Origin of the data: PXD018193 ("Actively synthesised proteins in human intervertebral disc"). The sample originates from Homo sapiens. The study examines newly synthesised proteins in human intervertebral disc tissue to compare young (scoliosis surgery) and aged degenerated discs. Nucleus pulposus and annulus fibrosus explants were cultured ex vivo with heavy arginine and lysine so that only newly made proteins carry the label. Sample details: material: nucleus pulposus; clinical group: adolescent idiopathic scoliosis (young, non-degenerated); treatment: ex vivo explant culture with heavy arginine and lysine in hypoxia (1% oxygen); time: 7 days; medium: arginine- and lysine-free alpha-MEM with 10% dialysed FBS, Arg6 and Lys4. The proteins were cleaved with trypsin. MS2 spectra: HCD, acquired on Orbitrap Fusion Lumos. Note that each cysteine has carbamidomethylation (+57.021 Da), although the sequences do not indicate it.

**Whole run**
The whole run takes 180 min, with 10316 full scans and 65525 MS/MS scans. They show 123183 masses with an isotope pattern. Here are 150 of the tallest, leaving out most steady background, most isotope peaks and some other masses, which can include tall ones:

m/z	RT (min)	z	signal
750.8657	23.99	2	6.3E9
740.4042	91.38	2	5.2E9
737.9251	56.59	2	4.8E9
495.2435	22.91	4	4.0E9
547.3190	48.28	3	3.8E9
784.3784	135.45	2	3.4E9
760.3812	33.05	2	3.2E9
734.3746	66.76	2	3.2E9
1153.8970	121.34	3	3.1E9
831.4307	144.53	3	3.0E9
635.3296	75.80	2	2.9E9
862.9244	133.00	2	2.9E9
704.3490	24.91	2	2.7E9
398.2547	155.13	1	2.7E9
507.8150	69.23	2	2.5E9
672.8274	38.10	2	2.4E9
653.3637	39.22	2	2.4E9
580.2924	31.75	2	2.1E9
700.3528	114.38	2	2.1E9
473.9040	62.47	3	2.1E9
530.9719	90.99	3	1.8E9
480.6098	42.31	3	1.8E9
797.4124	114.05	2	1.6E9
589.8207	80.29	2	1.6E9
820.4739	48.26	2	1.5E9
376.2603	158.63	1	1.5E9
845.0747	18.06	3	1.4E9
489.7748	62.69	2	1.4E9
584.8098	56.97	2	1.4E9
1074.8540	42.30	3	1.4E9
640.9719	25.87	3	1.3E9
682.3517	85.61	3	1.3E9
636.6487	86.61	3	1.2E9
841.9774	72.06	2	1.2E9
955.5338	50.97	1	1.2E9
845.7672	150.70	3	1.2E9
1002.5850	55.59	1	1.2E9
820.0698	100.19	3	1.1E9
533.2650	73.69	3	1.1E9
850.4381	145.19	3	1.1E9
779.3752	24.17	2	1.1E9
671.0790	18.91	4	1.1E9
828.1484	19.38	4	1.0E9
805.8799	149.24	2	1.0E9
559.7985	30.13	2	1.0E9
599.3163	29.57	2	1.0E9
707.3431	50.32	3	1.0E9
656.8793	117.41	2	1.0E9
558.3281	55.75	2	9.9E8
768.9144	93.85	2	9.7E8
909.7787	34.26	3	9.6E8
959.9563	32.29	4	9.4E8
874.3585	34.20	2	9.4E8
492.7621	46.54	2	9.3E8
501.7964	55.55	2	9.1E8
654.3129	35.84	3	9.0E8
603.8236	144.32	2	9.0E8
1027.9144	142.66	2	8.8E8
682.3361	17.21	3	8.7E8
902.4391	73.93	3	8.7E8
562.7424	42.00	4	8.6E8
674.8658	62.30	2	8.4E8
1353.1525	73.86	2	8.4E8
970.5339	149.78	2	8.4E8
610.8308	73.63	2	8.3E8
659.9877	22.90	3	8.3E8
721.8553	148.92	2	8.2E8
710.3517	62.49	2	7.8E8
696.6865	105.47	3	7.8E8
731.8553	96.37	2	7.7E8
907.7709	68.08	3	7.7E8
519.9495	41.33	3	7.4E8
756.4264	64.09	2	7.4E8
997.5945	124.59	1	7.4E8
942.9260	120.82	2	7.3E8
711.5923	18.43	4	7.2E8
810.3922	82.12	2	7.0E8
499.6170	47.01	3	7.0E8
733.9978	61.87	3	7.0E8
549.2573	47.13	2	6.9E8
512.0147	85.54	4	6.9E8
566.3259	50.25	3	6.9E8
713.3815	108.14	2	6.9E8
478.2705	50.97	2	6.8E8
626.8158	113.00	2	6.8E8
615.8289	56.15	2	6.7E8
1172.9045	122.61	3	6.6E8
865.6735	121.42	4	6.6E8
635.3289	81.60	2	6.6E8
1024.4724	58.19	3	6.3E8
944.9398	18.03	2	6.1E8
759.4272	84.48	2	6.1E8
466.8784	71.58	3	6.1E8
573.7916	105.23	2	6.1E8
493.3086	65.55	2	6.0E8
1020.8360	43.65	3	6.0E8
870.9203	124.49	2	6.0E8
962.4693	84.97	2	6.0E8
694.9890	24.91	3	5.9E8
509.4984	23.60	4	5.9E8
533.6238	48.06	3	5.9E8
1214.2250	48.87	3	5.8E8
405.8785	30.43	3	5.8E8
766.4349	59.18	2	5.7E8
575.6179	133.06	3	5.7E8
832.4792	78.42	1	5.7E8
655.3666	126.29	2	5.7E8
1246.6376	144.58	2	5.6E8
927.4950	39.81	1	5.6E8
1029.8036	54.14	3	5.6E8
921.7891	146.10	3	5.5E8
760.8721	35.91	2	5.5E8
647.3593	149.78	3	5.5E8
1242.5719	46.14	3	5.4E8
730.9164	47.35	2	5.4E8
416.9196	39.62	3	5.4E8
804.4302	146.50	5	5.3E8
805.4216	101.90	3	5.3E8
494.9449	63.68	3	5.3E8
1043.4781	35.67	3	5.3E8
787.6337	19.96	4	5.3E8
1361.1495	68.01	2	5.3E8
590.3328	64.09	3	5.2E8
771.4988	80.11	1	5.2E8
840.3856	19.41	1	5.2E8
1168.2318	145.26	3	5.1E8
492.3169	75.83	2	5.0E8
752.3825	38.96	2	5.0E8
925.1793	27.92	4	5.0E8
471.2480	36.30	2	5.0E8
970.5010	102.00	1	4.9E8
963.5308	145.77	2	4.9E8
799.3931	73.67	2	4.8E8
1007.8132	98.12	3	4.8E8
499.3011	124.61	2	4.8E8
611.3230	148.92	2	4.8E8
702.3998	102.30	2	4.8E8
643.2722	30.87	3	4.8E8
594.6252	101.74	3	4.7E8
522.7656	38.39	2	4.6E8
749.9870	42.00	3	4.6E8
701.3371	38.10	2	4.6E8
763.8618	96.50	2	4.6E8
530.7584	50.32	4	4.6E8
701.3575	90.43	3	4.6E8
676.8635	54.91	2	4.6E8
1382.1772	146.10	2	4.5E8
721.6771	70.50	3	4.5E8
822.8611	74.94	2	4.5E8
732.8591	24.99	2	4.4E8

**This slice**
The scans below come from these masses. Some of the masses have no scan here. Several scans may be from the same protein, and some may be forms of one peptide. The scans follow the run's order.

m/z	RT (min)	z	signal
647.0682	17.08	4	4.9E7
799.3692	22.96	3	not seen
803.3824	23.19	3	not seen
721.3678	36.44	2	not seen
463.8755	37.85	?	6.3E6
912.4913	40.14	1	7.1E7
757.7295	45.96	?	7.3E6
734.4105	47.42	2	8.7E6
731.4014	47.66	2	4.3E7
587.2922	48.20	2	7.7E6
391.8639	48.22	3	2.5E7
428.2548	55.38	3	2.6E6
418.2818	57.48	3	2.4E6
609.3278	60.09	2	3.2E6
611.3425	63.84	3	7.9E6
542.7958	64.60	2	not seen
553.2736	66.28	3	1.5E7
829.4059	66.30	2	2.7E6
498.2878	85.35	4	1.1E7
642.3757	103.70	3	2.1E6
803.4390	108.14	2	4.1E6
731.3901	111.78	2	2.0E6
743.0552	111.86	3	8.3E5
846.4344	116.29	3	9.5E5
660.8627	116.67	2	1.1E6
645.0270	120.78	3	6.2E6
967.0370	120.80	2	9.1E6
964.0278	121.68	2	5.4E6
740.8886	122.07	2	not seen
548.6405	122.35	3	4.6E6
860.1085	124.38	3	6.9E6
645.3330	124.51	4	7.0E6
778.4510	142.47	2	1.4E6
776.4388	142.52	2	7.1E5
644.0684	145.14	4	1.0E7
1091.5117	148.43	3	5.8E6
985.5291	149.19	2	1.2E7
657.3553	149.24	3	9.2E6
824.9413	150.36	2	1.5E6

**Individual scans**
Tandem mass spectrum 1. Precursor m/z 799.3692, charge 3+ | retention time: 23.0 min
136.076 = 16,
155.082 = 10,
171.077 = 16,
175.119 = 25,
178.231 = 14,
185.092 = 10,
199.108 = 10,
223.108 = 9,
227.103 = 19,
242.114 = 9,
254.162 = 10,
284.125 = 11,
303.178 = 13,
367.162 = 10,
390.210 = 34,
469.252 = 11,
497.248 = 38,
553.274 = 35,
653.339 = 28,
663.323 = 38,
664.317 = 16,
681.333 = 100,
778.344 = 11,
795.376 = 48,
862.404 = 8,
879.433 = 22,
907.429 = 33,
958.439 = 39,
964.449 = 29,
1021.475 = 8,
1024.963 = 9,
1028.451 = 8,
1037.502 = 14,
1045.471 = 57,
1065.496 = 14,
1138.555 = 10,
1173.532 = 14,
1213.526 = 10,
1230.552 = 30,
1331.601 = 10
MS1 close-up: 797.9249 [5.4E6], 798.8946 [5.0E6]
Putative peptide: RPGGEPSPEGTTGQSYNQYSQR (prob. 99%)
Peak assignments: [(681.33, "b7"), (1045.47, "y8"), (795.38, "y6"), (958.44, "y7"), (663.32, "b7-H2O"), (497.25, "b5"), (553.27, "y4"), (390.21, "y3"), (907.43, "b9"), (1230.55, "y10"), (964.45, "b10"), (653.34, "a7"), (175.12, "y1"), (879.43, "a9"), (227.10, "int. EP"), (136.08, "imm(Y)"), (1065.50, "b11"), (1037.50, "a11"), (1173.53, "y9"), (303.18, "y2"), (469.25, "a5"), (284.13, "int. GEP"), (778.34, "y6-NH3"), (185.09, "int. PS"), (155.08, "int. PG"), (1213.53, "y10-NH3"), (1331.60, "y11"), (199.11, "int. EP-CO"), (254.16, "b2"), (1028.45, "y8-NH3")]

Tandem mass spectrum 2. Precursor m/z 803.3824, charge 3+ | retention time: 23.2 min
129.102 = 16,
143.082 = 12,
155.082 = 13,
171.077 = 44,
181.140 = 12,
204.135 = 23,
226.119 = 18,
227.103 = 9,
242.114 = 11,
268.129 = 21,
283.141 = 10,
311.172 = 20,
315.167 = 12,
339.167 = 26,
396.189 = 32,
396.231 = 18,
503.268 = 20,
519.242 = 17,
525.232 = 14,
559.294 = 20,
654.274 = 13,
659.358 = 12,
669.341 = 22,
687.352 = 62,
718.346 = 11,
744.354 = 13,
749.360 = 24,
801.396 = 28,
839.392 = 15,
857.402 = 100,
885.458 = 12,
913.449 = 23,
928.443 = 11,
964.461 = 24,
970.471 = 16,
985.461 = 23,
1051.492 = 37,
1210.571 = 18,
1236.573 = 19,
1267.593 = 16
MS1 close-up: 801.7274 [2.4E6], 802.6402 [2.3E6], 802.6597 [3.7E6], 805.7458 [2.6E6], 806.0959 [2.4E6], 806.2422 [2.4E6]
Putative peptide: R[Label:13C(6)]PGGEPSPEGTTGQSYNQYSQR[Label:13C(6)] (prob. 98%)
Peak assignments: [(687.35, "b7"), (1051.49, "y8"), (801.40, "y6"), (964.46, "y7"), (913.45, "b9"), (669.34, "b7-H2O"), (559.29, "y4"), (503.27, "b5"), (1236.57, "y10"), (396.23, "y3"), (970.47, "b10"), (525.23, "int. PGGEPS"), (181.14, "y1"), (659.36, "a7"), (885.46, "a9")]

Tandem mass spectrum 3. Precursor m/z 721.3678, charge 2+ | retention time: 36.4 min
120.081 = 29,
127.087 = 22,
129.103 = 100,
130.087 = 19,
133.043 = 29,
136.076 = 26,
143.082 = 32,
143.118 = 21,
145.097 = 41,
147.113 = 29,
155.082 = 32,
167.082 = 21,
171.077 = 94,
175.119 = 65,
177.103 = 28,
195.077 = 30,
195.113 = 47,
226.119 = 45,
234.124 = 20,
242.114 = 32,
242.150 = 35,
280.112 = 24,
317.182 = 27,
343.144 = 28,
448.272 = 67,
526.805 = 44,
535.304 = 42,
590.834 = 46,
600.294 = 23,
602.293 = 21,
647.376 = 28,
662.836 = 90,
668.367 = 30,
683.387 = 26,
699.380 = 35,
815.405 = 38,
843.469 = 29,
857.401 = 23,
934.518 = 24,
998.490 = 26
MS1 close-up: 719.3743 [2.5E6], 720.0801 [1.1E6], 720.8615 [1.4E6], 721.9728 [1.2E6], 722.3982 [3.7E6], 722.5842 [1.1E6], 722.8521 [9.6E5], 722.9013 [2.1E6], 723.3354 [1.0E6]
Putative peptide: LSCFAQTVSPAEK[Label:2H(4)] (prob. 60%)
Peak assignments: [(448.27, "y4"), (535.30, "y5"), (133.04, "imm(C(cam))"), (120.08, "imm(F)"), (343.14, "b3-H2O"), (934.52, "y9")]

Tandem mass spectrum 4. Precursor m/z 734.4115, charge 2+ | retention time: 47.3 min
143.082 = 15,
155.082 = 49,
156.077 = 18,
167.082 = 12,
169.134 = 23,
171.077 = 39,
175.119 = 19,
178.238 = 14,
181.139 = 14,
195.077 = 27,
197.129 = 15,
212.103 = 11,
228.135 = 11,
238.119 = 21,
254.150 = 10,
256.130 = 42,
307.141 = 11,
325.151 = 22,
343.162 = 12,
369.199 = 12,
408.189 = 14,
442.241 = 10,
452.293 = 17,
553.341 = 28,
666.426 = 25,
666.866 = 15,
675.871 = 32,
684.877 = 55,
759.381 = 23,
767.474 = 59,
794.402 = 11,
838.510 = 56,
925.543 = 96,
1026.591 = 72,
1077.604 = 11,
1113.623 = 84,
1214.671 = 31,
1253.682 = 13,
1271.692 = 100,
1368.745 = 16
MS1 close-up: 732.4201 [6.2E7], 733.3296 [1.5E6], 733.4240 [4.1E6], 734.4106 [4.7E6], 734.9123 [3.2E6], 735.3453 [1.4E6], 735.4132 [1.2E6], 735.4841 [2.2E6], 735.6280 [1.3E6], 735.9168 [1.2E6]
Putative peptide: VPGTSTSATLTGLTR[Label:13C(6)] (prob. 99%)
Peak assignments: [(1271.69, "y13"), (925.54, "y9"), (1113.62, "y11"), (1026.59, "y10"), (767.47, "y7"), (838.51, "y8"), (684.88, "y14++"), (155.08, "int. PG"), (256.13, "int. PGT"), (675.87, "y14-H2O++"), (1214.67, "y12"), (553.34, "y5"), (666.43, "y6"), (169.13, "a2"), (238.12, "int. PGT-H2O"), (452.29, "y4"), (1368.75, "y14"), (197.13, "b2"), (181.14, "y1"), (1253.68, "y13-H2O"), (343.16, "int. PGTS"), (254.15, "b3")]

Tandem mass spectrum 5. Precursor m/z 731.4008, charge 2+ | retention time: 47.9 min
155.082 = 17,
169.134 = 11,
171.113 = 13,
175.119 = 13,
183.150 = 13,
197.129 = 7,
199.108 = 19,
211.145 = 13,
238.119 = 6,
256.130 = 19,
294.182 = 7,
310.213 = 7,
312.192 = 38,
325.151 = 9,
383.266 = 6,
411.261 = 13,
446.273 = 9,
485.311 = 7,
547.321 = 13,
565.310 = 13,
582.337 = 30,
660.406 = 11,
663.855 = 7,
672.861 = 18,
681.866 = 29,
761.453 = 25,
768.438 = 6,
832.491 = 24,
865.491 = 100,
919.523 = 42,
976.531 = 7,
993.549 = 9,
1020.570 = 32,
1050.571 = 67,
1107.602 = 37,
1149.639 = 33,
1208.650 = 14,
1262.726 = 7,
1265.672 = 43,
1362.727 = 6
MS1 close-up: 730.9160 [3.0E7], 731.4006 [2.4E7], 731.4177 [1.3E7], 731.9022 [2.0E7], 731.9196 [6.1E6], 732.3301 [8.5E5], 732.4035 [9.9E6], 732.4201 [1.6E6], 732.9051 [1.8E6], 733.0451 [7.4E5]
Compared with scan 4, this peptide measures about 6.02 Da lighter. The peaks in common include scan 4's b2. Shifted by that mass: that scan's y1 to 175.12, y4 to 446.27, y5 to 547.32, y6 to 660.41, y7 to 761.45.
Putative peptide: VPGTSTSATLTGLTR (prob. 99%)
Peak assignments: [(1265.67, "y13"), (919.52, "y9"), (1107.60, "y11"), (1020.57, "y10"), (681.87, "y14++"), (761.45, "y7"), (832.49, "y8"), (256.13, "int. PGT"), (672.86, "y14-H2O++"), (155.08, "int. PG"), (1208.65, "y12"), (547.32, "y5"), (171.11, "int. GL"), (175.12, "y1"), (660.41, "y6"), (169.13, "a2"), (446.27, "y4"), (197.13, "b2"), (238.12, "int. PGT-H2O"), (1362.73, "y14")]

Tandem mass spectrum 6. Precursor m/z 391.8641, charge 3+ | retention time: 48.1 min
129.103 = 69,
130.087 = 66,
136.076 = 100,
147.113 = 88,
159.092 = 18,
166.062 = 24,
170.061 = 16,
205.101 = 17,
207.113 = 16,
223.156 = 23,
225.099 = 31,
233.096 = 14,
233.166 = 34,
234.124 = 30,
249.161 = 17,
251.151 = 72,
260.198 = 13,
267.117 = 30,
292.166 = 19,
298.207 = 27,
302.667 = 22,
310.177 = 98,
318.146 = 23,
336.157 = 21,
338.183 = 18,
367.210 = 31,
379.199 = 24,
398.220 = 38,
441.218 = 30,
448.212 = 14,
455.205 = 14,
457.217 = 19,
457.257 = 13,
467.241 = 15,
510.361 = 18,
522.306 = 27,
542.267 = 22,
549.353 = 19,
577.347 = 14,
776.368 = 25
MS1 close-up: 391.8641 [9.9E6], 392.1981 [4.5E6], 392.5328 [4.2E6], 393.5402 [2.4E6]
Putative peptide: FLHSFTMYK (prob. 99%)
Peak assignments: [(136.08, "imm(Y)"), (310.18, "y2"), (147.11, "y1"), (251.15, "int. LH"), (129.10, "y1-H2O"), (130.09, "y1-NH3"), (398.22, "b3"), (233.17, "a2"), (225.10, "int. HS"), (234.12, "b4-H2O++"), (441.22, "y3"), (776.37, "y6"), (318.15, "int. SFT-H2O"), (223.16, "int. LH-CO"), (542.27, "y4"), (336.16, "int. SFT"), (457.22, "y7++"), (292.17, "y2-H2O"), (338.18, "int. LHS"), (205.10, "int. TM-CO"), (467.24, "b4-H2O"), (448.21, "y7-H2O++"), (233.10, "int. TM")]

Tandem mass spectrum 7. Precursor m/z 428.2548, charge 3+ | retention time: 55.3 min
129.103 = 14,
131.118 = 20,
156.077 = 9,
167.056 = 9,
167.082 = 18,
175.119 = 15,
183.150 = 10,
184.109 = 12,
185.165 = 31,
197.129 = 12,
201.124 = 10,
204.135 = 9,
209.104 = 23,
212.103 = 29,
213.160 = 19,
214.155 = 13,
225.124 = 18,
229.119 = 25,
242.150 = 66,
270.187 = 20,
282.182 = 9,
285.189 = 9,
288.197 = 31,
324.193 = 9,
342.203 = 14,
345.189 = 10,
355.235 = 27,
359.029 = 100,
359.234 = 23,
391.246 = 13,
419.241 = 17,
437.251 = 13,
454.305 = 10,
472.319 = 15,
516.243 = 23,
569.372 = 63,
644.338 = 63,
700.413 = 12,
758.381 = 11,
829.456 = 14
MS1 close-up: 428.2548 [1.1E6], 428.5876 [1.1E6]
Putative peptide: LQIVEMPLAHK[Label:2H(4)] (prob. 99%)
Peak assignments: [(242.15, "b2"), (569.37, "y5"), (288.20, "y2"), (355.24, "b3"), (359.23, "y3"), (270.19, "y2-H2O"), (225.12, "b2-NH3"), (419.24, "int. PLAH"), (472.32, "y4"), (829.46, "y7"), (342.20, "int. IVE"), (214.16, "a2"), (700.41, "y6"), (454.31, "b4"), (282.18, "int. PLA"), (324.19, "int. IVE-H2O"), (285.19, "y5++")]

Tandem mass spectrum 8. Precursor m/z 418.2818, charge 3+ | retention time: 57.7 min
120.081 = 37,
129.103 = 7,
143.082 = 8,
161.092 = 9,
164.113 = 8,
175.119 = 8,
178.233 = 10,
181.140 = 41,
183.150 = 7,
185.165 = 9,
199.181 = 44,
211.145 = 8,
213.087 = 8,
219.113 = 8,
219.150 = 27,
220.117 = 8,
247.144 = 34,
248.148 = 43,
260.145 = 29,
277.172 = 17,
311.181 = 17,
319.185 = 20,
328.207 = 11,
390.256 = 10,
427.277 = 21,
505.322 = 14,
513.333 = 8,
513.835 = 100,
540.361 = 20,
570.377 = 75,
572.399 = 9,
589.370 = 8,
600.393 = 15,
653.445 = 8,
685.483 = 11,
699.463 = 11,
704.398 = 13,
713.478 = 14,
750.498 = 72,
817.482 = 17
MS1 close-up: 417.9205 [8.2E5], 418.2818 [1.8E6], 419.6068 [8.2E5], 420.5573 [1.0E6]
Putative peptide: LINR[Label:13C(6)]PIIVFR[Label:13C(6)] (prob. 99%)
Peak assignments: [(513.84, "y8++"), (570.38, "y9++"), (750.50, "y6"), (199.18, "a2"), (181.14, "y1"), (120.08, "imm(F)"), (247.14, "int. VF"), (219.15, "int. VF-CO"), (427.28, "y3"), (540.36, "y4"), (277.17, "int. NR[Label:13C(6)]"), (311.18, "y2-NH3"), (600.39, "b5"), (505.32, "y8-NH3++"), (713.48, "b6"), (685.48, "a6"), (328.21, "y2"), (390.26, "int. INR[Label:13C(6)]"), (572.40, "a5"), (653.45, "y5"), (211.15, "int. PI"), (164.11, "y1-NH3"), (183.15, "int. PI-CO")]

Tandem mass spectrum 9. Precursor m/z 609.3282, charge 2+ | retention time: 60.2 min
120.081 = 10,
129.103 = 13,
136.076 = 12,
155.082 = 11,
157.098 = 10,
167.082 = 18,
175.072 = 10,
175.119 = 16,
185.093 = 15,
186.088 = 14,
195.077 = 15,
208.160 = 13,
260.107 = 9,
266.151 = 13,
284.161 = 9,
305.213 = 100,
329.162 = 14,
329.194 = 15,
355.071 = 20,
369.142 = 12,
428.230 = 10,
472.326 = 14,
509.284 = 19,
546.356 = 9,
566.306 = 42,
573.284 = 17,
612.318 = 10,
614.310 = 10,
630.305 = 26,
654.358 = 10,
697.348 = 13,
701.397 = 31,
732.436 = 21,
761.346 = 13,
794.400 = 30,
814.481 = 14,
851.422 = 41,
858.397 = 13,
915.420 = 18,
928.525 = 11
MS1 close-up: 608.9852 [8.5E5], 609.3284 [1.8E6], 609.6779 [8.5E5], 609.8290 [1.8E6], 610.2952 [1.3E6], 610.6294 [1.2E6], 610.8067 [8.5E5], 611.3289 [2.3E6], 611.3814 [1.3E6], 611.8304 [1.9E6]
Putative peptide: DSPSVWAAVPGK[Label:2H(4)] (prob. 60%)
Peak assignments: [(305.21, "y3"), (732.44, "y7"), (329.16, "int. WAA"), (814.48, "y8-NH3"), (266.15, "int. PSV-H2O"), (208.16, "y2"), (369.14, "b4-H2O"), (175.07, "a2"), (428.23, "int. VWAA"), (612.32, "int. PSVWAA"), (546.36, "y6"), (284.16, "int. PSV")]

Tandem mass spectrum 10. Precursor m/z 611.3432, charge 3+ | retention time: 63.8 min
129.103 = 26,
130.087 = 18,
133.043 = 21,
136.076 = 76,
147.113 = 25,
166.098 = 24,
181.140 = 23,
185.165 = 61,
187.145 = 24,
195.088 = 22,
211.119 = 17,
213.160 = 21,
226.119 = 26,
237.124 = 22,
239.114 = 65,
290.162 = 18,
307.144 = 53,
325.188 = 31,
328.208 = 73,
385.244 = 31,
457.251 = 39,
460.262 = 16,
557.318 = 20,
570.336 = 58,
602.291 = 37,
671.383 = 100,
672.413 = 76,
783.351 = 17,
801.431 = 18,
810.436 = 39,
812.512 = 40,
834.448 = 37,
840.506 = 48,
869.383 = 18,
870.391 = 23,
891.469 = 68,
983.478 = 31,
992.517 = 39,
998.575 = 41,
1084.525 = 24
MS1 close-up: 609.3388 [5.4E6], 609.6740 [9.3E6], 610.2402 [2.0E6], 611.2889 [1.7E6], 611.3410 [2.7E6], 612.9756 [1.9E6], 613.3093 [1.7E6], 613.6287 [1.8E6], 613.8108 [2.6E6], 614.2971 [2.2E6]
Putative peptide: LVAR[Label:13C(6)]PEPATGYTLEFR[Label:13C(6)] (prob. 99%)
Peak assignments: [(671.38, "y5"), (136.08, "imm(Y)"), (672.41, "b6"), (328.21, "y2"), (891.47, "y7"), (185.17, "a2"), (570.34, "y4"), (840.51, "b8"), (998.58, "b10"), (812.51, "a8"), (457.25, "y3"), (810.44, "y14++"), (992.52, "y8"), (834.45, "y6"), (181.14, "y1"), (213.16, "b2"), (801.43, "y14-H2O++"), (460.26, "int. AR[Label:13C(6)]PE")]

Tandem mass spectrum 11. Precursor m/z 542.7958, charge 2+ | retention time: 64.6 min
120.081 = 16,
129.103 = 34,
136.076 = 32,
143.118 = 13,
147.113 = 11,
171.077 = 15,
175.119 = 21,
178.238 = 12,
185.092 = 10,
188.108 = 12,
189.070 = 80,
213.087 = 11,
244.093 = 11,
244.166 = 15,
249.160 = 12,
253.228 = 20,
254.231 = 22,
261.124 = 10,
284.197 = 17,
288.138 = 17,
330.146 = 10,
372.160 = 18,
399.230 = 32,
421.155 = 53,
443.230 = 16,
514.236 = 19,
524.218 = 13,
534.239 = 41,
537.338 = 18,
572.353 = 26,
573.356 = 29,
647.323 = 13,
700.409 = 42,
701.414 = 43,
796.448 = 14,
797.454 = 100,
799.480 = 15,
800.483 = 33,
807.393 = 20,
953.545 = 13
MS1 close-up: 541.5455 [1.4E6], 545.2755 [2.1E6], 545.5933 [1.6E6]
Putative peptide: MGVPYCIIK[Label:2H(4)] (prob. 99%)
Peak assignments: [(797.45, "y6"), (189.07, "b2"), (421.16, "int. PYC"), (534.24, "int. PYCI"), (136.08, "imm(Y)"), (399.23, "y6++"), (537.34, "y4"), (288.14, "b3"), (953.55, "y8"), (647.32, "int. PYCII")]

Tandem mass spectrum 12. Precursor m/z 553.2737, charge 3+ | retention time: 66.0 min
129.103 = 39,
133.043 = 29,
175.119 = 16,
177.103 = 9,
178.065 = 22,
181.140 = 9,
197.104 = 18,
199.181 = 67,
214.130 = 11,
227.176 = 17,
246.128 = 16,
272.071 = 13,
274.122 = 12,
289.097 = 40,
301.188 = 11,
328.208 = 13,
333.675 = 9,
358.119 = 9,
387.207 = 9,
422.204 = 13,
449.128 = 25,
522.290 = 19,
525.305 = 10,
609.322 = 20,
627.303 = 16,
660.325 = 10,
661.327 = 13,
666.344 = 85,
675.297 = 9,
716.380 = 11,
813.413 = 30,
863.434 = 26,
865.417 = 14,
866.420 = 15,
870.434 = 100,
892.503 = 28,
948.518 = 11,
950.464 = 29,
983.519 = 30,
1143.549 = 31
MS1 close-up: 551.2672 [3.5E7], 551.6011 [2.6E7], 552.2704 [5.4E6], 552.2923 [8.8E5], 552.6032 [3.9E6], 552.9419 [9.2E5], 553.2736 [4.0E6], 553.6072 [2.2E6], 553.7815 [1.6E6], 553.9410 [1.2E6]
Putative peptide: LLCQCLGFGSGHFR[Label:13C(6)] (prob. 99%)
Peak assignments: [(870.43, "y8"), (666.34, "y6"), (199.18, "a2"), (289.10, "int. CQ"), (1143.55, "y10"), (983.52, "y9"), (813.41, "y7"), (133.04, "imm(C(cam))"), (449.13, "int. CQC"), (609.32, "y5"), (522.29, "y4"), (227.18, "b2"), (246.13, "int. LC-CO"), (627.30, "y11-H2O++"), (328.21, "y2"), (274.12, "int. LC"), (333.68, "y6++"), (181.14, "y1"), (675.30, "b5"), (387.21, "b3")]

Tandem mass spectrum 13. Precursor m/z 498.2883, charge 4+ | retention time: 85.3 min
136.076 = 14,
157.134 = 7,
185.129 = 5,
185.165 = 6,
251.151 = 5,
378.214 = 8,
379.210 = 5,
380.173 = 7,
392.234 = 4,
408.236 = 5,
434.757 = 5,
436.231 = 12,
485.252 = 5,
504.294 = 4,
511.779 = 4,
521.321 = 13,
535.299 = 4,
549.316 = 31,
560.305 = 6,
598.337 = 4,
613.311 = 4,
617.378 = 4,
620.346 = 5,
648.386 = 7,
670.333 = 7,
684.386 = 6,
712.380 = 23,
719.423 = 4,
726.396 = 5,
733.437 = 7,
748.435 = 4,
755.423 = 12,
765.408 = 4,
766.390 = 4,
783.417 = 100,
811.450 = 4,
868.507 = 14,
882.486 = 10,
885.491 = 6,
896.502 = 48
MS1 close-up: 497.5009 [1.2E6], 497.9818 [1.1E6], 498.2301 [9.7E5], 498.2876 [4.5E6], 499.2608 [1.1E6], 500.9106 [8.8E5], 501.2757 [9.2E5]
Putative peptide: LSSLIILMPHHVEPLER[Label:13C(6)] (prob. 45%)
Peak assignments: [(896.50, "b16-H2O++"), (885.49, "y7"), (560.31, "y9++"), (748.44, "y6"), (511.78, "y8++")]

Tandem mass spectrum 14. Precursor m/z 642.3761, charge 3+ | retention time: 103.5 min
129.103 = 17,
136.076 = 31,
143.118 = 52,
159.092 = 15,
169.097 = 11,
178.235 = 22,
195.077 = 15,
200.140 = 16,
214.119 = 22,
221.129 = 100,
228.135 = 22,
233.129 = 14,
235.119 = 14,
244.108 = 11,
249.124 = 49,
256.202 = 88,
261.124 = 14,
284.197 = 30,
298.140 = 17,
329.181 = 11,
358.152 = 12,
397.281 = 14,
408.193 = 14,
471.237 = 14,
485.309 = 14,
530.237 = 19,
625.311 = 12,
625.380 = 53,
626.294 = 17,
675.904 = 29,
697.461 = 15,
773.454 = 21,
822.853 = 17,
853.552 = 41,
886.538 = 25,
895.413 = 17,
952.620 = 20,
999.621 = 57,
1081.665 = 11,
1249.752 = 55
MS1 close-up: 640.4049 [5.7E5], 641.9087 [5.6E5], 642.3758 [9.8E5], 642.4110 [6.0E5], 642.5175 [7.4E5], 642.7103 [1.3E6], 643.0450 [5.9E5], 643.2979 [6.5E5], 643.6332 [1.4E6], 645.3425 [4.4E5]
Putative peptide: TFVNITPAEVGVLVGK[Label:2H(4)]DR[Label:13C(6)] (prob. 90%)
Peak assignments: [(221.13, "a2"), (1249.75, "y12"), (625.38, "y12++"), (249.12, "b2"), (853.55, "y8"), (675.90, "y13++"), (952.62, "y9"), (298.14, "int. PAE"), (697.46, "y6"), (485.31, "y4"), (1081.67, "y10"), (329.18, "int. NIT")]

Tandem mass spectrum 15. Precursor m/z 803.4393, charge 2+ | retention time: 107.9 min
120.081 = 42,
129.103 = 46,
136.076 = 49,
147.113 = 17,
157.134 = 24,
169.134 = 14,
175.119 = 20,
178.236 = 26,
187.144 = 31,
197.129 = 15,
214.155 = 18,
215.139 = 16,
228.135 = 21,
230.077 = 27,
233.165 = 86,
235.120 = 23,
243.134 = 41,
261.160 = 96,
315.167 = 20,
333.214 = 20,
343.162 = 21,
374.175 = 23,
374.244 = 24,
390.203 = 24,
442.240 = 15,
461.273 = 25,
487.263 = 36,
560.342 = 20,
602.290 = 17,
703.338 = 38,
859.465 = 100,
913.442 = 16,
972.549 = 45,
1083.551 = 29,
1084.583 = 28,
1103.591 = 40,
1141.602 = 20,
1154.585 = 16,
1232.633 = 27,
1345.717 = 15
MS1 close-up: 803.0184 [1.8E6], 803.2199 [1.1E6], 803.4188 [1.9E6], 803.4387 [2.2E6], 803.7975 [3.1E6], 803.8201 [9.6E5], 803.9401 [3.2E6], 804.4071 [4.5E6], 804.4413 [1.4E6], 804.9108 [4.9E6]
Putative peptide: LFLEMIGNQVQSVK (prob. 99%)
Peak assignments: [(859.47, "y8"), (261.16, "b2"), (233.17, "a2"), (129.10, "y1-H2O"), (972.55, "y9"), (120.08, "imm(F)"), (243.13, "int. LE"), (1103.59, "y10"), (487.26, "int. LEMI"), (1232.63, "y11"), (461.27, "y4"), (390.20, "int. FLE"), (374.24, "b3"), (374.18, "int. LEM"), (228.14, "int. QV"), (560.34, "y5"), (333.21, "y3"), (315.17, "int. VQS"), (147.11, "y1"), (215.14, "int. LE-CO"), (1345.72, "y12")]

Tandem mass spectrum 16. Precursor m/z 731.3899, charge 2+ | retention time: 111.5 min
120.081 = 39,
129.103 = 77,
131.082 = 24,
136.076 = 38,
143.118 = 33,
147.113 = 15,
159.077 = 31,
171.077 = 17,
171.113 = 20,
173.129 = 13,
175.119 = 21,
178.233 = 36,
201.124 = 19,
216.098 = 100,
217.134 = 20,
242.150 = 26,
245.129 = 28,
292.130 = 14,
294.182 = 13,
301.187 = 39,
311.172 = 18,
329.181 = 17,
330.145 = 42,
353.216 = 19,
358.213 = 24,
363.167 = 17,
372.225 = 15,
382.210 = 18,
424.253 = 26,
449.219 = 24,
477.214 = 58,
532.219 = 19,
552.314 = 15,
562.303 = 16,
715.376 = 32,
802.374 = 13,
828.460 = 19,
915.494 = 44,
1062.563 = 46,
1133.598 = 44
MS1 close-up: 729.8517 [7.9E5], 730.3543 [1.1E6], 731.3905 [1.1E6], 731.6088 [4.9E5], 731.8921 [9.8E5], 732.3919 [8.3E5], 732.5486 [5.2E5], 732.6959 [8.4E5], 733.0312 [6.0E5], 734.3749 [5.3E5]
Putative peptide: SAGLAFSLYQAMAK[Label:2H(4)] (prob. 99%)
Peak assignments: [(216.10, "b3"), (1062.56, "y9"), (1133.60, "y10"), (915.49, "y8"), (120.08, "imm(F)"), (301.19, "a4"), (136.08, "imm(Y)"), (143.12, "int. GL-CO"), (715.38, "y6"), (159.08, "b2"), (424.25, "y4"), (242.15, "int. AGL"), (131.08, "a2"), (171.11, "int. GL"), (201.12, "int. SL"), (353.22, "y3"), (828.46, "y7"), (311.17, "b4-H2O"), (382.21, "b5-H2O"), (329.18, "b4"), (363.17, "int. YQA"), (552.31, "y5"), (292.13, "int. YQ"), (173.13, "int. SL-CO")]

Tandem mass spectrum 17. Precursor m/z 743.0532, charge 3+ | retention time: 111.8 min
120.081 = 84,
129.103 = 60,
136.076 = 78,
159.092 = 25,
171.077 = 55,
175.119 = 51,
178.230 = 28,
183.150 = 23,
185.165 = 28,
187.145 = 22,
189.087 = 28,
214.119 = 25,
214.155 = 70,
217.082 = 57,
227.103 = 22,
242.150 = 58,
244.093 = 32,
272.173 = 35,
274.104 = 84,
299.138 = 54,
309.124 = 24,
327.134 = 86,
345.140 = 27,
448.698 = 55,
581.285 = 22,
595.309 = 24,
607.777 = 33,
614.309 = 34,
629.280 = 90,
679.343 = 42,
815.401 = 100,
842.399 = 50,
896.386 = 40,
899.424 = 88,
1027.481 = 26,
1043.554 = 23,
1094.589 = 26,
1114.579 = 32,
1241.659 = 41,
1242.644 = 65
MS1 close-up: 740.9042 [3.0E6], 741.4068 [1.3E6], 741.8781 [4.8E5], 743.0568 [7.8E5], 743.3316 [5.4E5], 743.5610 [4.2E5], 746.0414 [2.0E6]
Putative peptide: TDGALLVNAMFFK[Label:2H(4)]PHWDEK[Label:2H(4)] (prob. 85%)
Peak assignments: [(815.40, "y6"), (327.13, "b4-H2O"), (274.10, "b3"), (120.08, "imm(F)"), (242.15, "int. GAL"), (217.08, "b2"), (1241.66, "y9"), (244.09, "int. DGA"), (189.09, "a2"), (345.14, "b4"), (1094.59, "y8"), (159.09, "imm(W)"), (581.29, "y4")]

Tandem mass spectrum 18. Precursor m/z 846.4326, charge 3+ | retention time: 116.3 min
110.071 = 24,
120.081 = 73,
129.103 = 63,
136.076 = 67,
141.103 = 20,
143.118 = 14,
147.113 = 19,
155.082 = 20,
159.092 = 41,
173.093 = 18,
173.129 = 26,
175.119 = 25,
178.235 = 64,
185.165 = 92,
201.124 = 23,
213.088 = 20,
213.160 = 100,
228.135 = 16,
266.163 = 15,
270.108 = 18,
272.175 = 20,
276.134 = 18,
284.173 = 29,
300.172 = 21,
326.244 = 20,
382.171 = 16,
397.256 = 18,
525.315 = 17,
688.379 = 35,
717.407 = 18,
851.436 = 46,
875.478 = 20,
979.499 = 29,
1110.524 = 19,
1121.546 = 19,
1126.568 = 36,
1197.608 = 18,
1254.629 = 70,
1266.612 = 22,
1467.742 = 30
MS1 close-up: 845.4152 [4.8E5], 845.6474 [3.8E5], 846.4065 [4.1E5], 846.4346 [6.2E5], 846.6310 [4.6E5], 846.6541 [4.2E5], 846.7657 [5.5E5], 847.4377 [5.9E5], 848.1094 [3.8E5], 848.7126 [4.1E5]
Putative peptide: LVLWTAEEQGGVGAFQYYQLHK (prob. 99%)
Peak assignments: [(213.16, "b2"), (185.17, "a2"), (120.08, "imm(F)"), (1254.63, "y10"), (136.08, "imm(Y)"), (129.10, "y1-H2O"), (851.44, "y6"), (159.09, "imm(W)"), (1126.57, "y8"), (688.38, "y5"), (1467.74, "y13"), (979.50, "y7"), (284.17, "y2"), (110.07, "imm(H)"), (300.17, "int. LW"), (155.08, "int. TA-H2O"), (272.18, "int. LW-CO"), (326.24, "b3"), (147.11, "y1"), (276.13, "int. FQ"), (173.09, "int. TA"), (397.26, "y3"), (1197.61, "y9"), (525.32, "y4"), (228.14, "int. VGA"), (266.16, "y2-H2O")]

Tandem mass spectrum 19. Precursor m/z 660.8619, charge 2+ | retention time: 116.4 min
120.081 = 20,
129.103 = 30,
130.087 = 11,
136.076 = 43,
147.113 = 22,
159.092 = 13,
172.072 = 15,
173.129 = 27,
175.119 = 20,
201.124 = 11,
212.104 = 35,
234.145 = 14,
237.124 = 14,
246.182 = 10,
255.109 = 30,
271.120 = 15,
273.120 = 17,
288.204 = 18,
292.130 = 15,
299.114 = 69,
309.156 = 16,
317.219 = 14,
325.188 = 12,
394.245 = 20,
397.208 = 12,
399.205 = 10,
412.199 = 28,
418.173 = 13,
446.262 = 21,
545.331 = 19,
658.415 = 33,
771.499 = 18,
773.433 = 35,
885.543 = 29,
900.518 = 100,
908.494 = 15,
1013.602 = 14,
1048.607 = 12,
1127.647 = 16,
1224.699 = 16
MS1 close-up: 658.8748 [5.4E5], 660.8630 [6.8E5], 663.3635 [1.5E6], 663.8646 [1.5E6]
Putative peptide: [Carbamyl]-GATYNVIVEALK (prob. 35%)
Peak assignments: [(136.08, "imm(Y)"), (255.11, "b3-H2O"), (129.10, "y1-H2O"), (885.54, "y8"), (147.11, "y1"), (771.50, "y7"), (273.12, "b3"), (172.07, "b2"), (418.17, "b4-H2O"), (1048.61, "y9"), (130.09, "y1-NH3")]

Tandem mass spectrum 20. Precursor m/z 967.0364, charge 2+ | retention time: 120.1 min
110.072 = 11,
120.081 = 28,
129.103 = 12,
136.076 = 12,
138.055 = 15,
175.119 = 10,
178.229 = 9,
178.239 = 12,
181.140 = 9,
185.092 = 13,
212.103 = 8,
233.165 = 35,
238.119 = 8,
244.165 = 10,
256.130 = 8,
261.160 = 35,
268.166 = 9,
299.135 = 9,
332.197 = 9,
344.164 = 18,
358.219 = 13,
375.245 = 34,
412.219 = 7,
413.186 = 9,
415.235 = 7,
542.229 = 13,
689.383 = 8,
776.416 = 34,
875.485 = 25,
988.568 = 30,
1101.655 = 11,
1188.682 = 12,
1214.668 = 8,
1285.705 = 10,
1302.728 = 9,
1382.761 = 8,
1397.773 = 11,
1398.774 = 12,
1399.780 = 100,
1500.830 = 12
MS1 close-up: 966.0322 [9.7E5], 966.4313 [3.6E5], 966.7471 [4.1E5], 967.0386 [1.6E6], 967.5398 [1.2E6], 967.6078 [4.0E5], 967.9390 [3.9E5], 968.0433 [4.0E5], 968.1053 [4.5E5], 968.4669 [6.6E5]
Putative peptide: FLATTPNSLLVSWQPPR[Label:13C(6)] (prob. 99%)
Peak assignments: [(1399.78, "y12"), (261.16, "b2"), (233.17, "a2"), (776.42, "y6"), (375.25, "y3"), (988.57, "y8"), (120.08, "imm(F)"), (875.49, "y7"), (358.22, "y3-NH3"), (1188.68, "y10"), (1500.83, "y13"), (1101.66, "y9"), (1285.71, "y11-NH3"), (332.20, "b3"), (299.14, "int. PNS"), (181.14, "y1"), (1302.73, "y11"), (212.10, "int. PN"), (689.38, "y5"), (1382.76, "y12-NH3"), (415.24, "b4-H2O"), (412.22, "int. PNSL")]

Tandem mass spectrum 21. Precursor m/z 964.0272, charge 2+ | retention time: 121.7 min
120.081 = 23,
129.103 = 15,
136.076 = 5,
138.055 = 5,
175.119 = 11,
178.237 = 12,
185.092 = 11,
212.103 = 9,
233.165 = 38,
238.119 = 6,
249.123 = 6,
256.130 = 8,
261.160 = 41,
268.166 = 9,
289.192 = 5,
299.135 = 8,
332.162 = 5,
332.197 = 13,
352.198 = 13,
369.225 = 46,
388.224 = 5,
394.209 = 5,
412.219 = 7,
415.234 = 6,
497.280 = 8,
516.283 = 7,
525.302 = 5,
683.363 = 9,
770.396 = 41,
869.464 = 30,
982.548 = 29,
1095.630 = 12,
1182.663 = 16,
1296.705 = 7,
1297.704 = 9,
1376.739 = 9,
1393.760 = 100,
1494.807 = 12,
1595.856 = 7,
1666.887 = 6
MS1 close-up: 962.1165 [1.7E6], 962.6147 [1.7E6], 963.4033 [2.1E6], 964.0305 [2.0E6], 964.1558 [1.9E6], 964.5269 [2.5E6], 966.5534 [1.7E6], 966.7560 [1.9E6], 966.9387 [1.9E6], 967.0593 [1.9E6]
Compared with scan 20, the neutral mass is about 6.02 Da lighter. Shared peaks include scan 20's b2 and b3. Shifted by that mass: that scan's y1 to 175.12, y3 to 369.23, y5 to 683.36, y6 to 770.40, y7 to 869.46.
Putative peptide: FLATTPNSLLVSWQPPR (prob. 99%)
Peak assignments: [(1393.76, "y12"), (369.23, "y3"), (261.16, "b2"), (770.40, "y6"), (233.17, "a2"), (869.46, "y7"), (982.55, "y8"), (120.08, "imm(F)"), (1182.66, "y10"), (352.20, "y3-NH3"), (332.20, "b3"), (1095.63, "y9"), (1494.81, "y13"), (175.12, "y1"), (212.10, "int. PN"), (1297.70, "y11 isotope"), (683.36, "y5"), (1376.74, "y12-NH3"), (497.28, "y4"), (299.14, "int. PNS"), (1595.86, "y14"), (516.28, "b5-H2O"), (412.22, "int. PNSL"), (1296.71, "y11"), (415.23, "b4-H2O"), (1666.89, "y15"), (525.30, "int. PNSLL")]

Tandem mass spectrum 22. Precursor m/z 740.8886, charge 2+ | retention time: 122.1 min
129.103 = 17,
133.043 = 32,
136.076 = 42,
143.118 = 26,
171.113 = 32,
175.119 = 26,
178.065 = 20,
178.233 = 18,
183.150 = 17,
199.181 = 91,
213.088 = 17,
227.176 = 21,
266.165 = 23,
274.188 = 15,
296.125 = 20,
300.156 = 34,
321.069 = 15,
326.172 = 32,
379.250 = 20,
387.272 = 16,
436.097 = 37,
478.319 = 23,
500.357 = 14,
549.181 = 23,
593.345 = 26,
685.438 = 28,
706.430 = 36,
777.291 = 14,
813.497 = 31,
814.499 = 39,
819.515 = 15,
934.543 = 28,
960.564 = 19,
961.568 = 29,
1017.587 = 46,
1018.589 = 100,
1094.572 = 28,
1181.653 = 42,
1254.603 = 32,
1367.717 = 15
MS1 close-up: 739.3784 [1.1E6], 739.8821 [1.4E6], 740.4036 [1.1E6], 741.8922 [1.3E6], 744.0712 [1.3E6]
Putative peptide: LICCDILDVLDK[Label:2H(4)] (prob. 99%)
Peak assignments: [(199.18, "a2"), (436.10, "int. CCD"), (706.43, "y6"), (133.04, "imm(C(cam))"), (1254.60, "y10"), (934.54, "y8"), (1094.57, "y9"), (593.35, "y5"), (549.18, "int. ICCD"), (478.32, "y4"), (266.17, "y2"), (227.18, "b2"), (379.25, "y3"), (819.52, "y7")]

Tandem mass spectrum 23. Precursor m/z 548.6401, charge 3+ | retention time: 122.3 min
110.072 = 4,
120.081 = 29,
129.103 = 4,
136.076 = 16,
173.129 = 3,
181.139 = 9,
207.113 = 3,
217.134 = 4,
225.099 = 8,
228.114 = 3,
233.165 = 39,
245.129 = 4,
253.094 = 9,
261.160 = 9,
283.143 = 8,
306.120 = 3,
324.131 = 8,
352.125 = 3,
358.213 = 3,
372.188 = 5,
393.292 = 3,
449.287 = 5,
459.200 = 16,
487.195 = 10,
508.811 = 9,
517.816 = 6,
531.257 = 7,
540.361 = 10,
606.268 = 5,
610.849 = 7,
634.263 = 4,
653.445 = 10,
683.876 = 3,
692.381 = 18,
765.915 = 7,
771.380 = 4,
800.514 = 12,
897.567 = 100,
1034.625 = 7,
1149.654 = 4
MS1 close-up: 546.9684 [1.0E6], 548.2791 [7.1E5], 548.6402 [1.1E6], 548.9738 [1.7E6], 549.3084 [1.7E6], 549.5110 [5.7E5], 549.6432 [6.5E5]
Putative peptide: LFYADHPFIFLVR[Label:13C(6)] (prob. 99%)
Peak assignments: [(897.57, "y7"), (233.17, "a2"), (120.08, "imm(F)"), (692.38, "y11++"), (136.08, "imm(Y)"), (800.51, "y6"), (487.20, "int. YADH"), (540.36, "y4"), (653.45, "y5"), (181.14, "y1"), (253.09, "int. DH"), (261.16, "b2"), (225.10, "int. DH-CO"), (324.13, "int. ADH"), (1034.63, "y8"), (765.92, "y12++"), (610.85, "y10++"), (517.82, "y8++"), (449.29, "y7++"), (110.07, "imm(H)"), (245.13, "int. PF"), (1149.65, "y9"), (217.13, "int. PF-CO"), (358.21, "int. PFI"), (393.29, "y3")]

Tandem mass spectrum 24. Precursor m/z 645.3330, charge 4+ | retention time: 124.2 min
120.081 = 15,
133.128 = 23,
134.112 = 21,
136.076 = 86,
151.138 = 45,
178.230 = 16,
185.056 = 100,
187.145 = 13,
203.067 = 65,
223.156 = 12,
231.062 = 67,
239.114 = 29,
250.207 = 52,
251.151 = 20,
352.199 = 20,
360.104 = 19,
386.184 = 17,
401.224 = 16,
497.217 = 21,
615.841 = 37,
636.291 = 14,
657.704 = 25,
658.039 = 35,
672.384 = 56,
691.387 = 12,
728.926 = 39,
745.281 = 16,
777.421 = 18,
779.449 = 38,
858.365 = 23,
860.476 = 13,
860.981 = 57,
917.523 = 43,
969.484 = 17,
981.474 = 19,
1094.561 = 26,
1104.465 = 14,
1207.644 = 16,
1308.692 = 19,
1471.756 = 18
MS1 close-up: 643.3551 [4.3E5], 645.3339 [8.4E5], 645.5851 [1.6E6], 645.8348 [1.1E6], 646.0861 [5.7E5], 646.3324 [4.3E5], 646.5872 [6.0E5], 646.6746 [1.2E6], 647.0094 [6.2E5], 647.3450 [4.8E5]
Putative peptide: DDEFTHLYTLIVR[Label:13C(6)]PDNTYEVK[Label:2H(4)] (prob. 99%)
Peak assignments: [(136.08, "imm(Y)"), (231.06, "b2"), (203.07, "a2"), (860.98, "y14++"), (672.38, "y11++"), (250.21, "y2"), (151.14, "y1"), (917.52, "y15++"), (728.93, "y12++"), (779.45, "y13++"), (615.84, "y10++"), (658.04, "y16+++ isotope"), (239.11, "int. TH"), (657.70, "y16+++"), (858.37, "b7"), (133.13, "y1-H2O"), (134.11, "y1-NH3"), (352.20, "int. THL"), (251.15, "int. HL"), (360.10, "b3"), (969.48, "y8"), (386.18, "int. FTH"), (745.28, "b6"), (120.08, "imm(F)"), (1104.47, "b9-H2O"), (223.16, "int. HL-CO"), (691.39, "y17+++")]

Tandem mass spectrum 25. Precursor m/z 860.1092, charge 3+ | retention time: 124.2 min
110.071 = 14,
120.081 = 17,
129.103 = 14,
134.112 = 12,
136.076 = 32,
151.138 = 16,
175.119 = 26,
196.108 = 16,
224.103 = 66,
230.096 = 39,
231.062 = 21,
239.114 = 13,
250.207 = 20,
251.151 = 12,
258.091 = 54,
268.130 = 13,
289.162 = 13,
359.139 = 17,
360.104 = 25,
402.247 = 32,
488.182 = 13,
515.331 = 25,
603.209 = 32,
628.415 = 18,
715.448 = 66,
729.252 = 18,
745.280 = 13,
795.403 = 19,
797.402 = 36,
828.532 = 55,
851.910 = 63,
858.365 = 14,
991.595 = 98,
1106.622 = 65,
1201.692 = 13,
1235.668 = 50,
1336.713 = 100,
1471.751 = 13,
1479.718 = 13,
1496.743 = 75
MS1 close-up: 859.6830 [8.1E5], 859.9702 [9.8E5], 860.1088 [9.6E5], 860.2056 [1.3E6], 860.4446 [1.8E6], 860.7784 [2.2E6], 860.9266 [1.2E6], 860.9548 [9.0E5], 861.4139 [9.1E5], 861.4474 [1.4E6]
Same neutral mass as scan 24, in a different charge state and at about the same time. The peaks in common include scan 24's b2, b3, b6, b7, y1 and y2.
Putative peptide: DDEFTHLYTLIVR[Label:13C(6)]PDNTYEVK[Label:2H(4)] (prob. 90%)
Peak assignments: [(136.08, "imm(Y)"), (360.10, "b3"), (231.06, "b2"), (250.21, "y2"), (120.08, "imm(F)"), (151.14, "y1"), (110.07, "imm(H)"), (858.37, "b7"), (745.28, "b6"), (134.11, "y1-NH3")]

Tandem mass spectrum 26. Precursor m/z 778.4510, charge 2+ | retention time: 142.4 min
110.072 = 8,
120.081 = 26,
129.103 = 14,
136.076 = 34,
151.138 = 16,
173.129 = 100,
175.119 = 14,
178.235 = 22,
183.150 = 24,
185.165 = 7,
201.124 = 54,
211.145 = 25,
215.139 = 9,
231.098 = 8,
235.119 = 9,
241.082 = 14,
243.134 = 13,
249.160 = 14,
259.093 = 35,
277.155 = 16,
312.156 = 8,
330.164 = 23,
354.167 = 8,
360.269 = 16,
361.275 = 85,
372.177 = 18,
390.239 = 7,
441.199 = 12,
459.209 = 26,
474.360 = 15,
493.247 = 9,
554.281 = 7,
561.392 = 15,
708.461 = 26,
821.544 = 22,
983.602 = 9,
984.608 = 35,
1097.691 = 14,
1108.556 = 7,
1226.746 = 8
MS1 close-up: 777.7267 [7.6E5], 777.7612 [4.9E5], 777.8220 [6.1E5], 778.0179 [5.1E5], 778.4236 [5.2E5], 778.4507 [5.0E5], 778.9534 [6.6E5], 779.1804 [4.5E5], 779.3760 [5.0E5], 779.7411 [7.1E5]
Putative peptide: SLEEIYLFSLPIK[Label:2H(4)] (prob. 99%)
Peak assignments: [(173.13, "a2"), (361.28, "y3"), (201.12, "b2"), (259.09, "int. EE"), (984.61, "y8"), (136.08, "imm(Y)"), (120.08, "imm(F)"), (708.46, "y6"), (459.21, "b4"), (211.15, "int. LP"), (183.15, "int. LP-CO"), (330.16, "b3"), (821.54, "y7"), (372.18, "int. LEE"), (277.16, "int. IY"), (151.14, "y1"), (561.39, "y5"), (474.36, "y4"), (249.16, "int. IY-CO"), (1097.69, "y9"), (241.08, "int. EE-H2O"), (243.13, "int. LE"), (441.20, "b4-H2O"), (215.14, "int. LE-CO"), (312.16, "b3-H2O"), (231.10, "int. EE-CO"), (1226.75, "y10"), (354.17, "int. LEE-H2O"), (390.24, "int. IYL"), (554.28, "b5-H2O")]

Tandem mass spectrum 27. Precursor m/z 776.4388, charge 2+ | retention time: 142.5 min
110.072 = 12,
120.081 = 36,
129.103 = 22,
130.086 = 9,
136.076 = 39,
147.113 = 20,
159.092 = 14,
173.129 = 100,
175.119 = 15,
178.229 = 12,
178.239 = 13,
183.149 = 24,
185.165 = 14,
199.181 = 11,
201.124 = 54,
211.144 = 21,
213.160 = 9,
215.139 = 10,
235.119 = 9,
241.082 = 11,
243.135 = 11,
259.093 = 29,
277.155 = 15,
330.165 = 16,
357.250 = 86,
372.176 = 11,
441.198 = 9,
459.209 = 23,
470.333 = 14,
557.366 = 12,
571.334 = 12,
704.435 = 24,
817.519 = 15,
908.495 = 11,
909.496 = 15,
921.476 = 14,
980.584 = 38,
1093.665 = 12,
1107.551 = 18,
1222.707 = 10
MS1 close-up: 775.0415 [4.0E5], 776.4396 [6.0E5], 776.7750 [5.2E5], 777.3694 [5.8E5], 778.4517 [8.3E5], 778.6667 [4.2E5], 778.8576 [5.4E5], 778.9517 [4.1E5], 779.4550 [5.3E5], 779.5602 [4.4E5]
Against scan 26, the neutral mass is about 4.02 Da lighter. Recurring here: scan 26's b2, b3 and b4. Shifted by that mass: scan 26's y1 to 147.11, y3 to 357.25, y4 to 470.33, y5 to 557.37, y6 to 704.44.
Putative peptide: SLEEIYLFSLPIK (prob. 99%)
Peak assignments: [(173.13, "a2"), (357.25, "y3"), (201.12, "b2"), (136.08, "imm(Y)"), (980.58, "y8"), (120.08, "imm(F)"), (259.09, "int. EE"), (183.15, "int. LP-CO"), (704.44, "y6"), (459.21, "b4"), (129.10, "y1-H2O"), (211.14, "int. LP"), (147.11, "y1"), (330.17, "b3"), (277.16, "int. IY"), (817.52, "y7"), (470.33, "y4"), (1093.67, "y9"), (557.37, "y5"), (243.14, "int. LE"), (372.18, "int. LEE"), (241.08, "int. EE-H2O"), (1222.71, "y10"), (215.14, "int. LE-CO"), (441.20, "b4-H2O"), (130.09, "y1-NH3")]

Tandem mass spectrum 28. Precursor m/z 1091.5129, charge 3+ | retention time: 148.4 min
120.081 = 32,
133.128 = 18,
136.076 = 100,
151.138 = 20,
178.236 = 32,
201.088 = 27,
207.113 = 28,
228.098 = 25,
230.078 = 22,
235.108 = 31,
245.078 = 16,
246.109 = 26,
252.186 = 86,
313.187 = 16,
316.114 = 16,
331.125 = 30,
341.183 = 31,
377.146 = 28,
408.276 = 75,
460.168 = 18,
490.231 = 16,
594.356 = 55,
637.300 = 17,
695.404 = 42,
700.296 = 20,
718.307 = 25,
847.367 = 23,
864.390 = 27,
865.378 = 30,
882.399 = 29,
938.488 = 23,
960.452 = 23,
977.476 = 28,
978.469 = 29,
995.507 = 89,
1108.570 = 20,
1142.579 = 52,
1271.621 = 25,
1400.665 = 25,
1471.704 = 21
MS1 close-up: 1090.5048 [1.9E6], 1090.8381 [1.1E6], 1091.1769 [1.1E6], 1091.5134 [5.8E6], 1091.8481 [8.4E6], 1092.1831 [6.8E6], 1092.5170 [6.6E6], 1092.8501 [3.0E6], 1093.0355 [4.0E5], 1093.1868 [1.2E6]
Putative peptide: SGTIFDNFLITNDEAYAEEFGNETWGVTK[Label:2H(4)] (prob. 99%)
Peak assignments: [(136.08, "imm(Y)"), (995.51, "y9"), (252.19, "y2"), (408.28, "y4"), (594.36, "y5"), (1142.58, "y10"), (695.40, "y6"), (120.08, "imm(F)"), (235.11, "int. AY"), (341.18, "b4-H2O"), (331.13, "int. TND"), (865.38, "b8-NH3"), (882.40, "b8"), (207.11, "int. AY-CO"), (377.15, "int. FDN"), (977.48, "b9-H2O"), (201.09, "int. EA"), (864.39, "b8-H2O"), (246.11, "b3"), (1400.67, "y12"), (718.31, "b7-NH3"), (1271.62, "y11"), (228.10, "b3-H2O"), (938.49, "y8"), (230.08, "int. DN"), (1471.70, "y13"), (151.14, "y1"), (1108.57, "b10"), (460.17, "int. TNDE"), (133.13, "y1-H2O"), (316.11, "int. DEA"), (490.23, "int. IFDN"), (245.08, "int. DE")]

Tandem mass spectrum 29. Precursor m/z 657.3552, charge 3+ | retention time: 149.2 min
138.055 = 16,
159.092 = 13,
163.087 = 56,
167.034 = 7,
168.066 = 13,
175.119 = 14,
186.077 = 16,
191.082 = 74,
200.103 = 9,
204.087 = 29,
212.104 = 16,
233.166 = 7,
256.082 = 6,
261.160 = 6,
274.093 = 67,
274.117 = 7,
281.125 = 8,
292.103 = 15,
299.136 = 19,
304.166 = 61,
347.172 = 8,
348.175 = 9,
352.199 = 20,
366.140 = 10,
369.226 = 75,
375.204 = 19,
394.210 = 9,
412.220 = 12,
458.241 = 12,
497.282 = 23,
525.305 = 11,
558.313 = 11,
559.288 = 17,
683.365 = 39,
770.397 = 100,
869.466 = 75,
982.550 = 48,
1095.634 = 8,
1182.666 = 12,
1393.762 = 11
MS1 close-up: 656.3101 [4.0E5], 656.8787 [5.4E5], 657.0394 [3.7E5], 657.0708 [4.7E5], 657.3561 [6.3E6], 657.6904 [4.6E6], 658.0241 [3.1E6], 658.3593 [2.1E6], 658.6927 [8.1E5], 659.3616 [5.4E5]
Relative to scan 21, the neutral mass is about 43.00 Da heavier. Recurring here: that scan's y4, y5, y6, y7, y8, y9, y10 and y12. Shifted by that mass: that scan's b2 to 304.17, b3 to 375.20.
Putative peptide: [Carbamyl]-FLATTPNSLLVSWQPPR (prob. 90%)
Peak assignments: [(770.40, "y6"), (869.47, "y7"), (369.23, "y3"), (191.08, "b1"), (304.17, "b2"), (163.09, "a1"), (982.55, "y8"), (683.37, "y5"), (497.28, "y4"), (352.20, "y3-NH3"), (375.20, "b3"), (299.14, "int. PNS"), (559.29, "b5-H2O"), (212.10, "int. PN"), (175.12, "y1"), (159.09, "imm(W)"), (1182.67, "y10"), (412.22, "int. PNSL"), (458.24, "b4-H2O"), (1393.76, "y12"), (525.31, "int. PNSLL"), (1095.63, "y9"), (281.13, "int. PNS-H2O"), (274.12, "int. SW")]

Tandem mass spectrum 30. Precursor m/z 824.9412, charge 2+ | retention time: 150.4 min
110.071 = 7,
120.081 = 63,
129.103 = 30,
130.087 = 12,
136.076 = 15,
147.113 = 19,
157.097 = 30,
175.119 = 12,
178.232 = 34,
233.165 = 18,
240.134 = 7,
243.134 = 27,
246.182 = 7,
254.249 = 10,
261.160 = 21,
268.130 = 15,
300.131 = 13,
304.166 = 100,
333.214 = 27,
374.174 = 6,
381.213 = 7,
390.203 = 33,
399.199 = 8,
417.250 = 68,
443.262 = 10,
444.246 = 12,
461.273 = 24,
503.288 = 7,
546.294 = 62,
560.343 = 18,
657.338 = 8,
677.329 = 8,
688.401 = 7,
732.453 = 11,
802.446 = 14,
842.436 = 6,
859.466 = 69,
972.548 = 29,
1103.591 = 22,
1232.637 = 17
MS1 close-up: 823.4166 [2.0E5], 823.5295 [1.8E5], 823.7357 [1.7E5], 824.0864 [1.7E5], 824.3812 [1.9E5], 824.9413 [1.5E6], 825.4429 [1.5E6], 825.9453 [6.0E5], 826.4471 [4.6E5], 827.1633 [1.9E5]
Relative to scan 15, the neutral mass is about 43.00 Da heavier. Recurring here: that scan's y1, y3, y4, y5, y8, y9, y10 and y11. Shifted by that mass: that scan's b2 to 304.17, b3 to 417.25.
Putative peptide: [Carbamyl]-LFLEMIGNQVQSVK (prob. 90%)
Peak assignments: [(304.17, "b2"), (859.47, "y8"), (417.25, "b3"), (120.08, "imm(F)"), (546.29, "b4"), (390.20, "int. FLE"), (157.10, "b1"), (129.10, "a1"), (972.55, "y9"), (243.13, "int. LE"), (333.21, "y3"), (461.27, "y4"), (1103.59, "y10"), (261.16, "int. FL"), (147.11, "y1"), (233.17, "int. FL-CO"), (560.34, "y5"), (1232.64, "y11"), (802.45, "y7"), (300.13, "int. GNQ"), (444.25, "y4-NH3"), (130.09, "y1-NH3"), (443.26, "y4-H2O"), (399.20, "int. GNQV"), (677.33, "b5"), (688.40, "y6"), (246.18, "y2"), (374.17, "int. LEM"), (842.44, "y8-NH3")]

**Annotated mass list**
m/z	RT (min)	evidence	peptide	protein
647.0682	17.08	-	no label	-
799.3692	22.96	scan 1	RPGGEPSPEGTTGQSYNQYSQR	FN1
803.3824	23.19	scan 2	R[Label:13C(6)]PGGEPSPEGTTGQSYNQYSQR[Label:13C(6)]	FN1
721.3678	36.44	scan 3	LSCFAQTVSPAEK[Label:2H(4)] (uncertain)	FSCN1, if the peptide is right
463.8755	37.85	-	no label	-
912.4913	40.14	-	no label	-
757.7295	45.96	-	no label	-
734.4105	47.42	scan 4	VPGTSTSATLTGLTR[Label:13C(6)]	FN1
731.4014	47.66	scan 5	VPGTSTSATLTGLTR	FN1
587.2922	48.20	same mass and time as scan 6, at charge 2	FLHSFTMYK	TNFRSF11B
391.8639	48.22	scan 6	FLHSFTMYK	TNFRSF11B
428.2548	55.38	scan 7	LQIVEMPLAHK[Label:2H(4)]	SERPINH1
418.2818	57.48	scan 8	LINR[Label:13C(6)]PIIVFR[Label:13C(6)]	FSCN1
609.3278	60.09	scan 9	DSPSVWAAVPGK[Label:2H(4)] (uncertain)	PFN1, if the peptide is right
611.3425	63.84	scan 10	LVAR[Label:13C(6)]PEPATGYTLEFR[Label:13C(6)]	FSCN1
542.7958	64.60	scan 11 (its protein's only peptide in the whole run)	MGVPYCIIK[Label:2H(4)]	RPL7A (rests on one peptide)
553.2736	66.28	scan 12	LLCQCLGFGSGHFR[Label:13C(6)]	FN1
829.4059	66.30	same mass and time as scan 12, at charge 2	LLCQCLGFGSGHFR[Label:13C(6)]	FN1
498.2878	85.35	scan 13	LSSLIILMPHHVEPLER[Label:13C(6)] (only a guess)	SERPINH1, if the peptide is right
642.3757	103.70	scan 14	TFVNITPAEVGVLVGK[Label:2H(4)]DR[Label:13C(6)]	PFN1
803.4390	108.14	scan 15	LFLEMIGNQVQSVK	TNFRSF11B
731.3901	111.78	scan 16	SAGLAFSLYQAMAK[Label:2H(4)]	SERPINH1
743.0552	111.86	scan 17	TDGALLVNAMFFK[Label:2H(4)]PHWDEK[Label:2H(4)]	SERPINH1
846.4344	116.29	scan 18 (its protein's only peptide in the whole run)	LVLWTAEEQGGVGAFQYYQLHK	CPQ (rests on one peptide)
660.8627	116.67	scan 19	[Carbamyl]-GATYNVIVEALK (only a guess)	FN1, if the peptide is right
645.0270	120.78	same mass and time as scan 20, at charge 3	FLATTPNSLLVSWQPPR[Label:13C(6)]	FN1
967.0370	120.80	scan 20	FLATTPNSLLVSWQPPR[Label:13C(6)]	FN1
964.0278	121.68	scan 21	FLATTPNSLLVSWQPPR	FN1
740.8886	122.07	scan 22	LICCDILDVLDK[Label:2H(4)]	YWHAE
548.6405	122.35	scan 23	LFYADHPFIFLVR[Label:13C(6)]	SERPINH1
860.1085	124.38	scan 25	DDEFTHLYTLIVR[Label:13C(6)]PDNTYEVK[Label:2H(4)]	CALR
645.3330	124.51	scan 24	DDEFTHLYTLIVR[Label:13C(6)]PDNTYEVK[Label:2H(4)]	CALR
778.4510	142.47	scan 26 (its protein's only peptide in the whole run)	SLEEIYLFSLPIK[Label:2H(4)]	RPS2 (rests on one peptide)
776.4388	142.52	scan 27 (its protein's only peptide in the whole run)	SLEEIYLFSLPIK	RPS2 (rests on one peptide)
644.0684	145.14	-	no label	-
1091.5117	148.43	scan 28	SGTIFDNFLITNDEAYAEEFGNETWGVTK[Label:2H(4)]	CALR
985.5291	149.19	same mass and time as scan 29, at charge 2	[Carbamyl]-FLATTPNSLLVSWQPPR	FN1
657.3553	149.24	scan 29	[Carbamyl]-FLATTPNSLLVSWQPPR	FN1
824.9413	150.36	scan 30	[Carbamyl]-LFLEMIGNQVQSVK	TNFRSF11B

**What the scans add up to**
- Scans 1, 2, 4, 5, 12, 20, 21 and 29: 4 peptides of Fibronectin (FN1, P02751). These scans cover residues 2002-2018, 2241-2255, 2322-2335 and 2426-2447 of its 2477 residues. Scan 19 may belong here too.
- Scans 6, 15 and 30: 2 peptides of Tumor necrosis factor receptor superfamily member 11B (TNFRSF11B, O00300). These scans cover residues 371-379 and 384-397 of its 401 residues.
- Scans 7, 16, 17 and 23: 4 peptides of Serpin H1 (SERPINH1, P50454). These scans cover residues 47-60, 195-213, 253-263 and 381-393 of its 418 residues. Scan 13 may belong here too.
- Scans 8 and 10: 2 peptides of Fascin (FSCN1, Q16658). These scans cover residues 202-217 and 380-389 of its 493 residues. Scan 3 may belong here too.
- Scans 24, 25 and 28: 2 peptides of Calreticulin (CALR, P27797). These scans cover residues 165-185 and 323-351 of its 417 residues.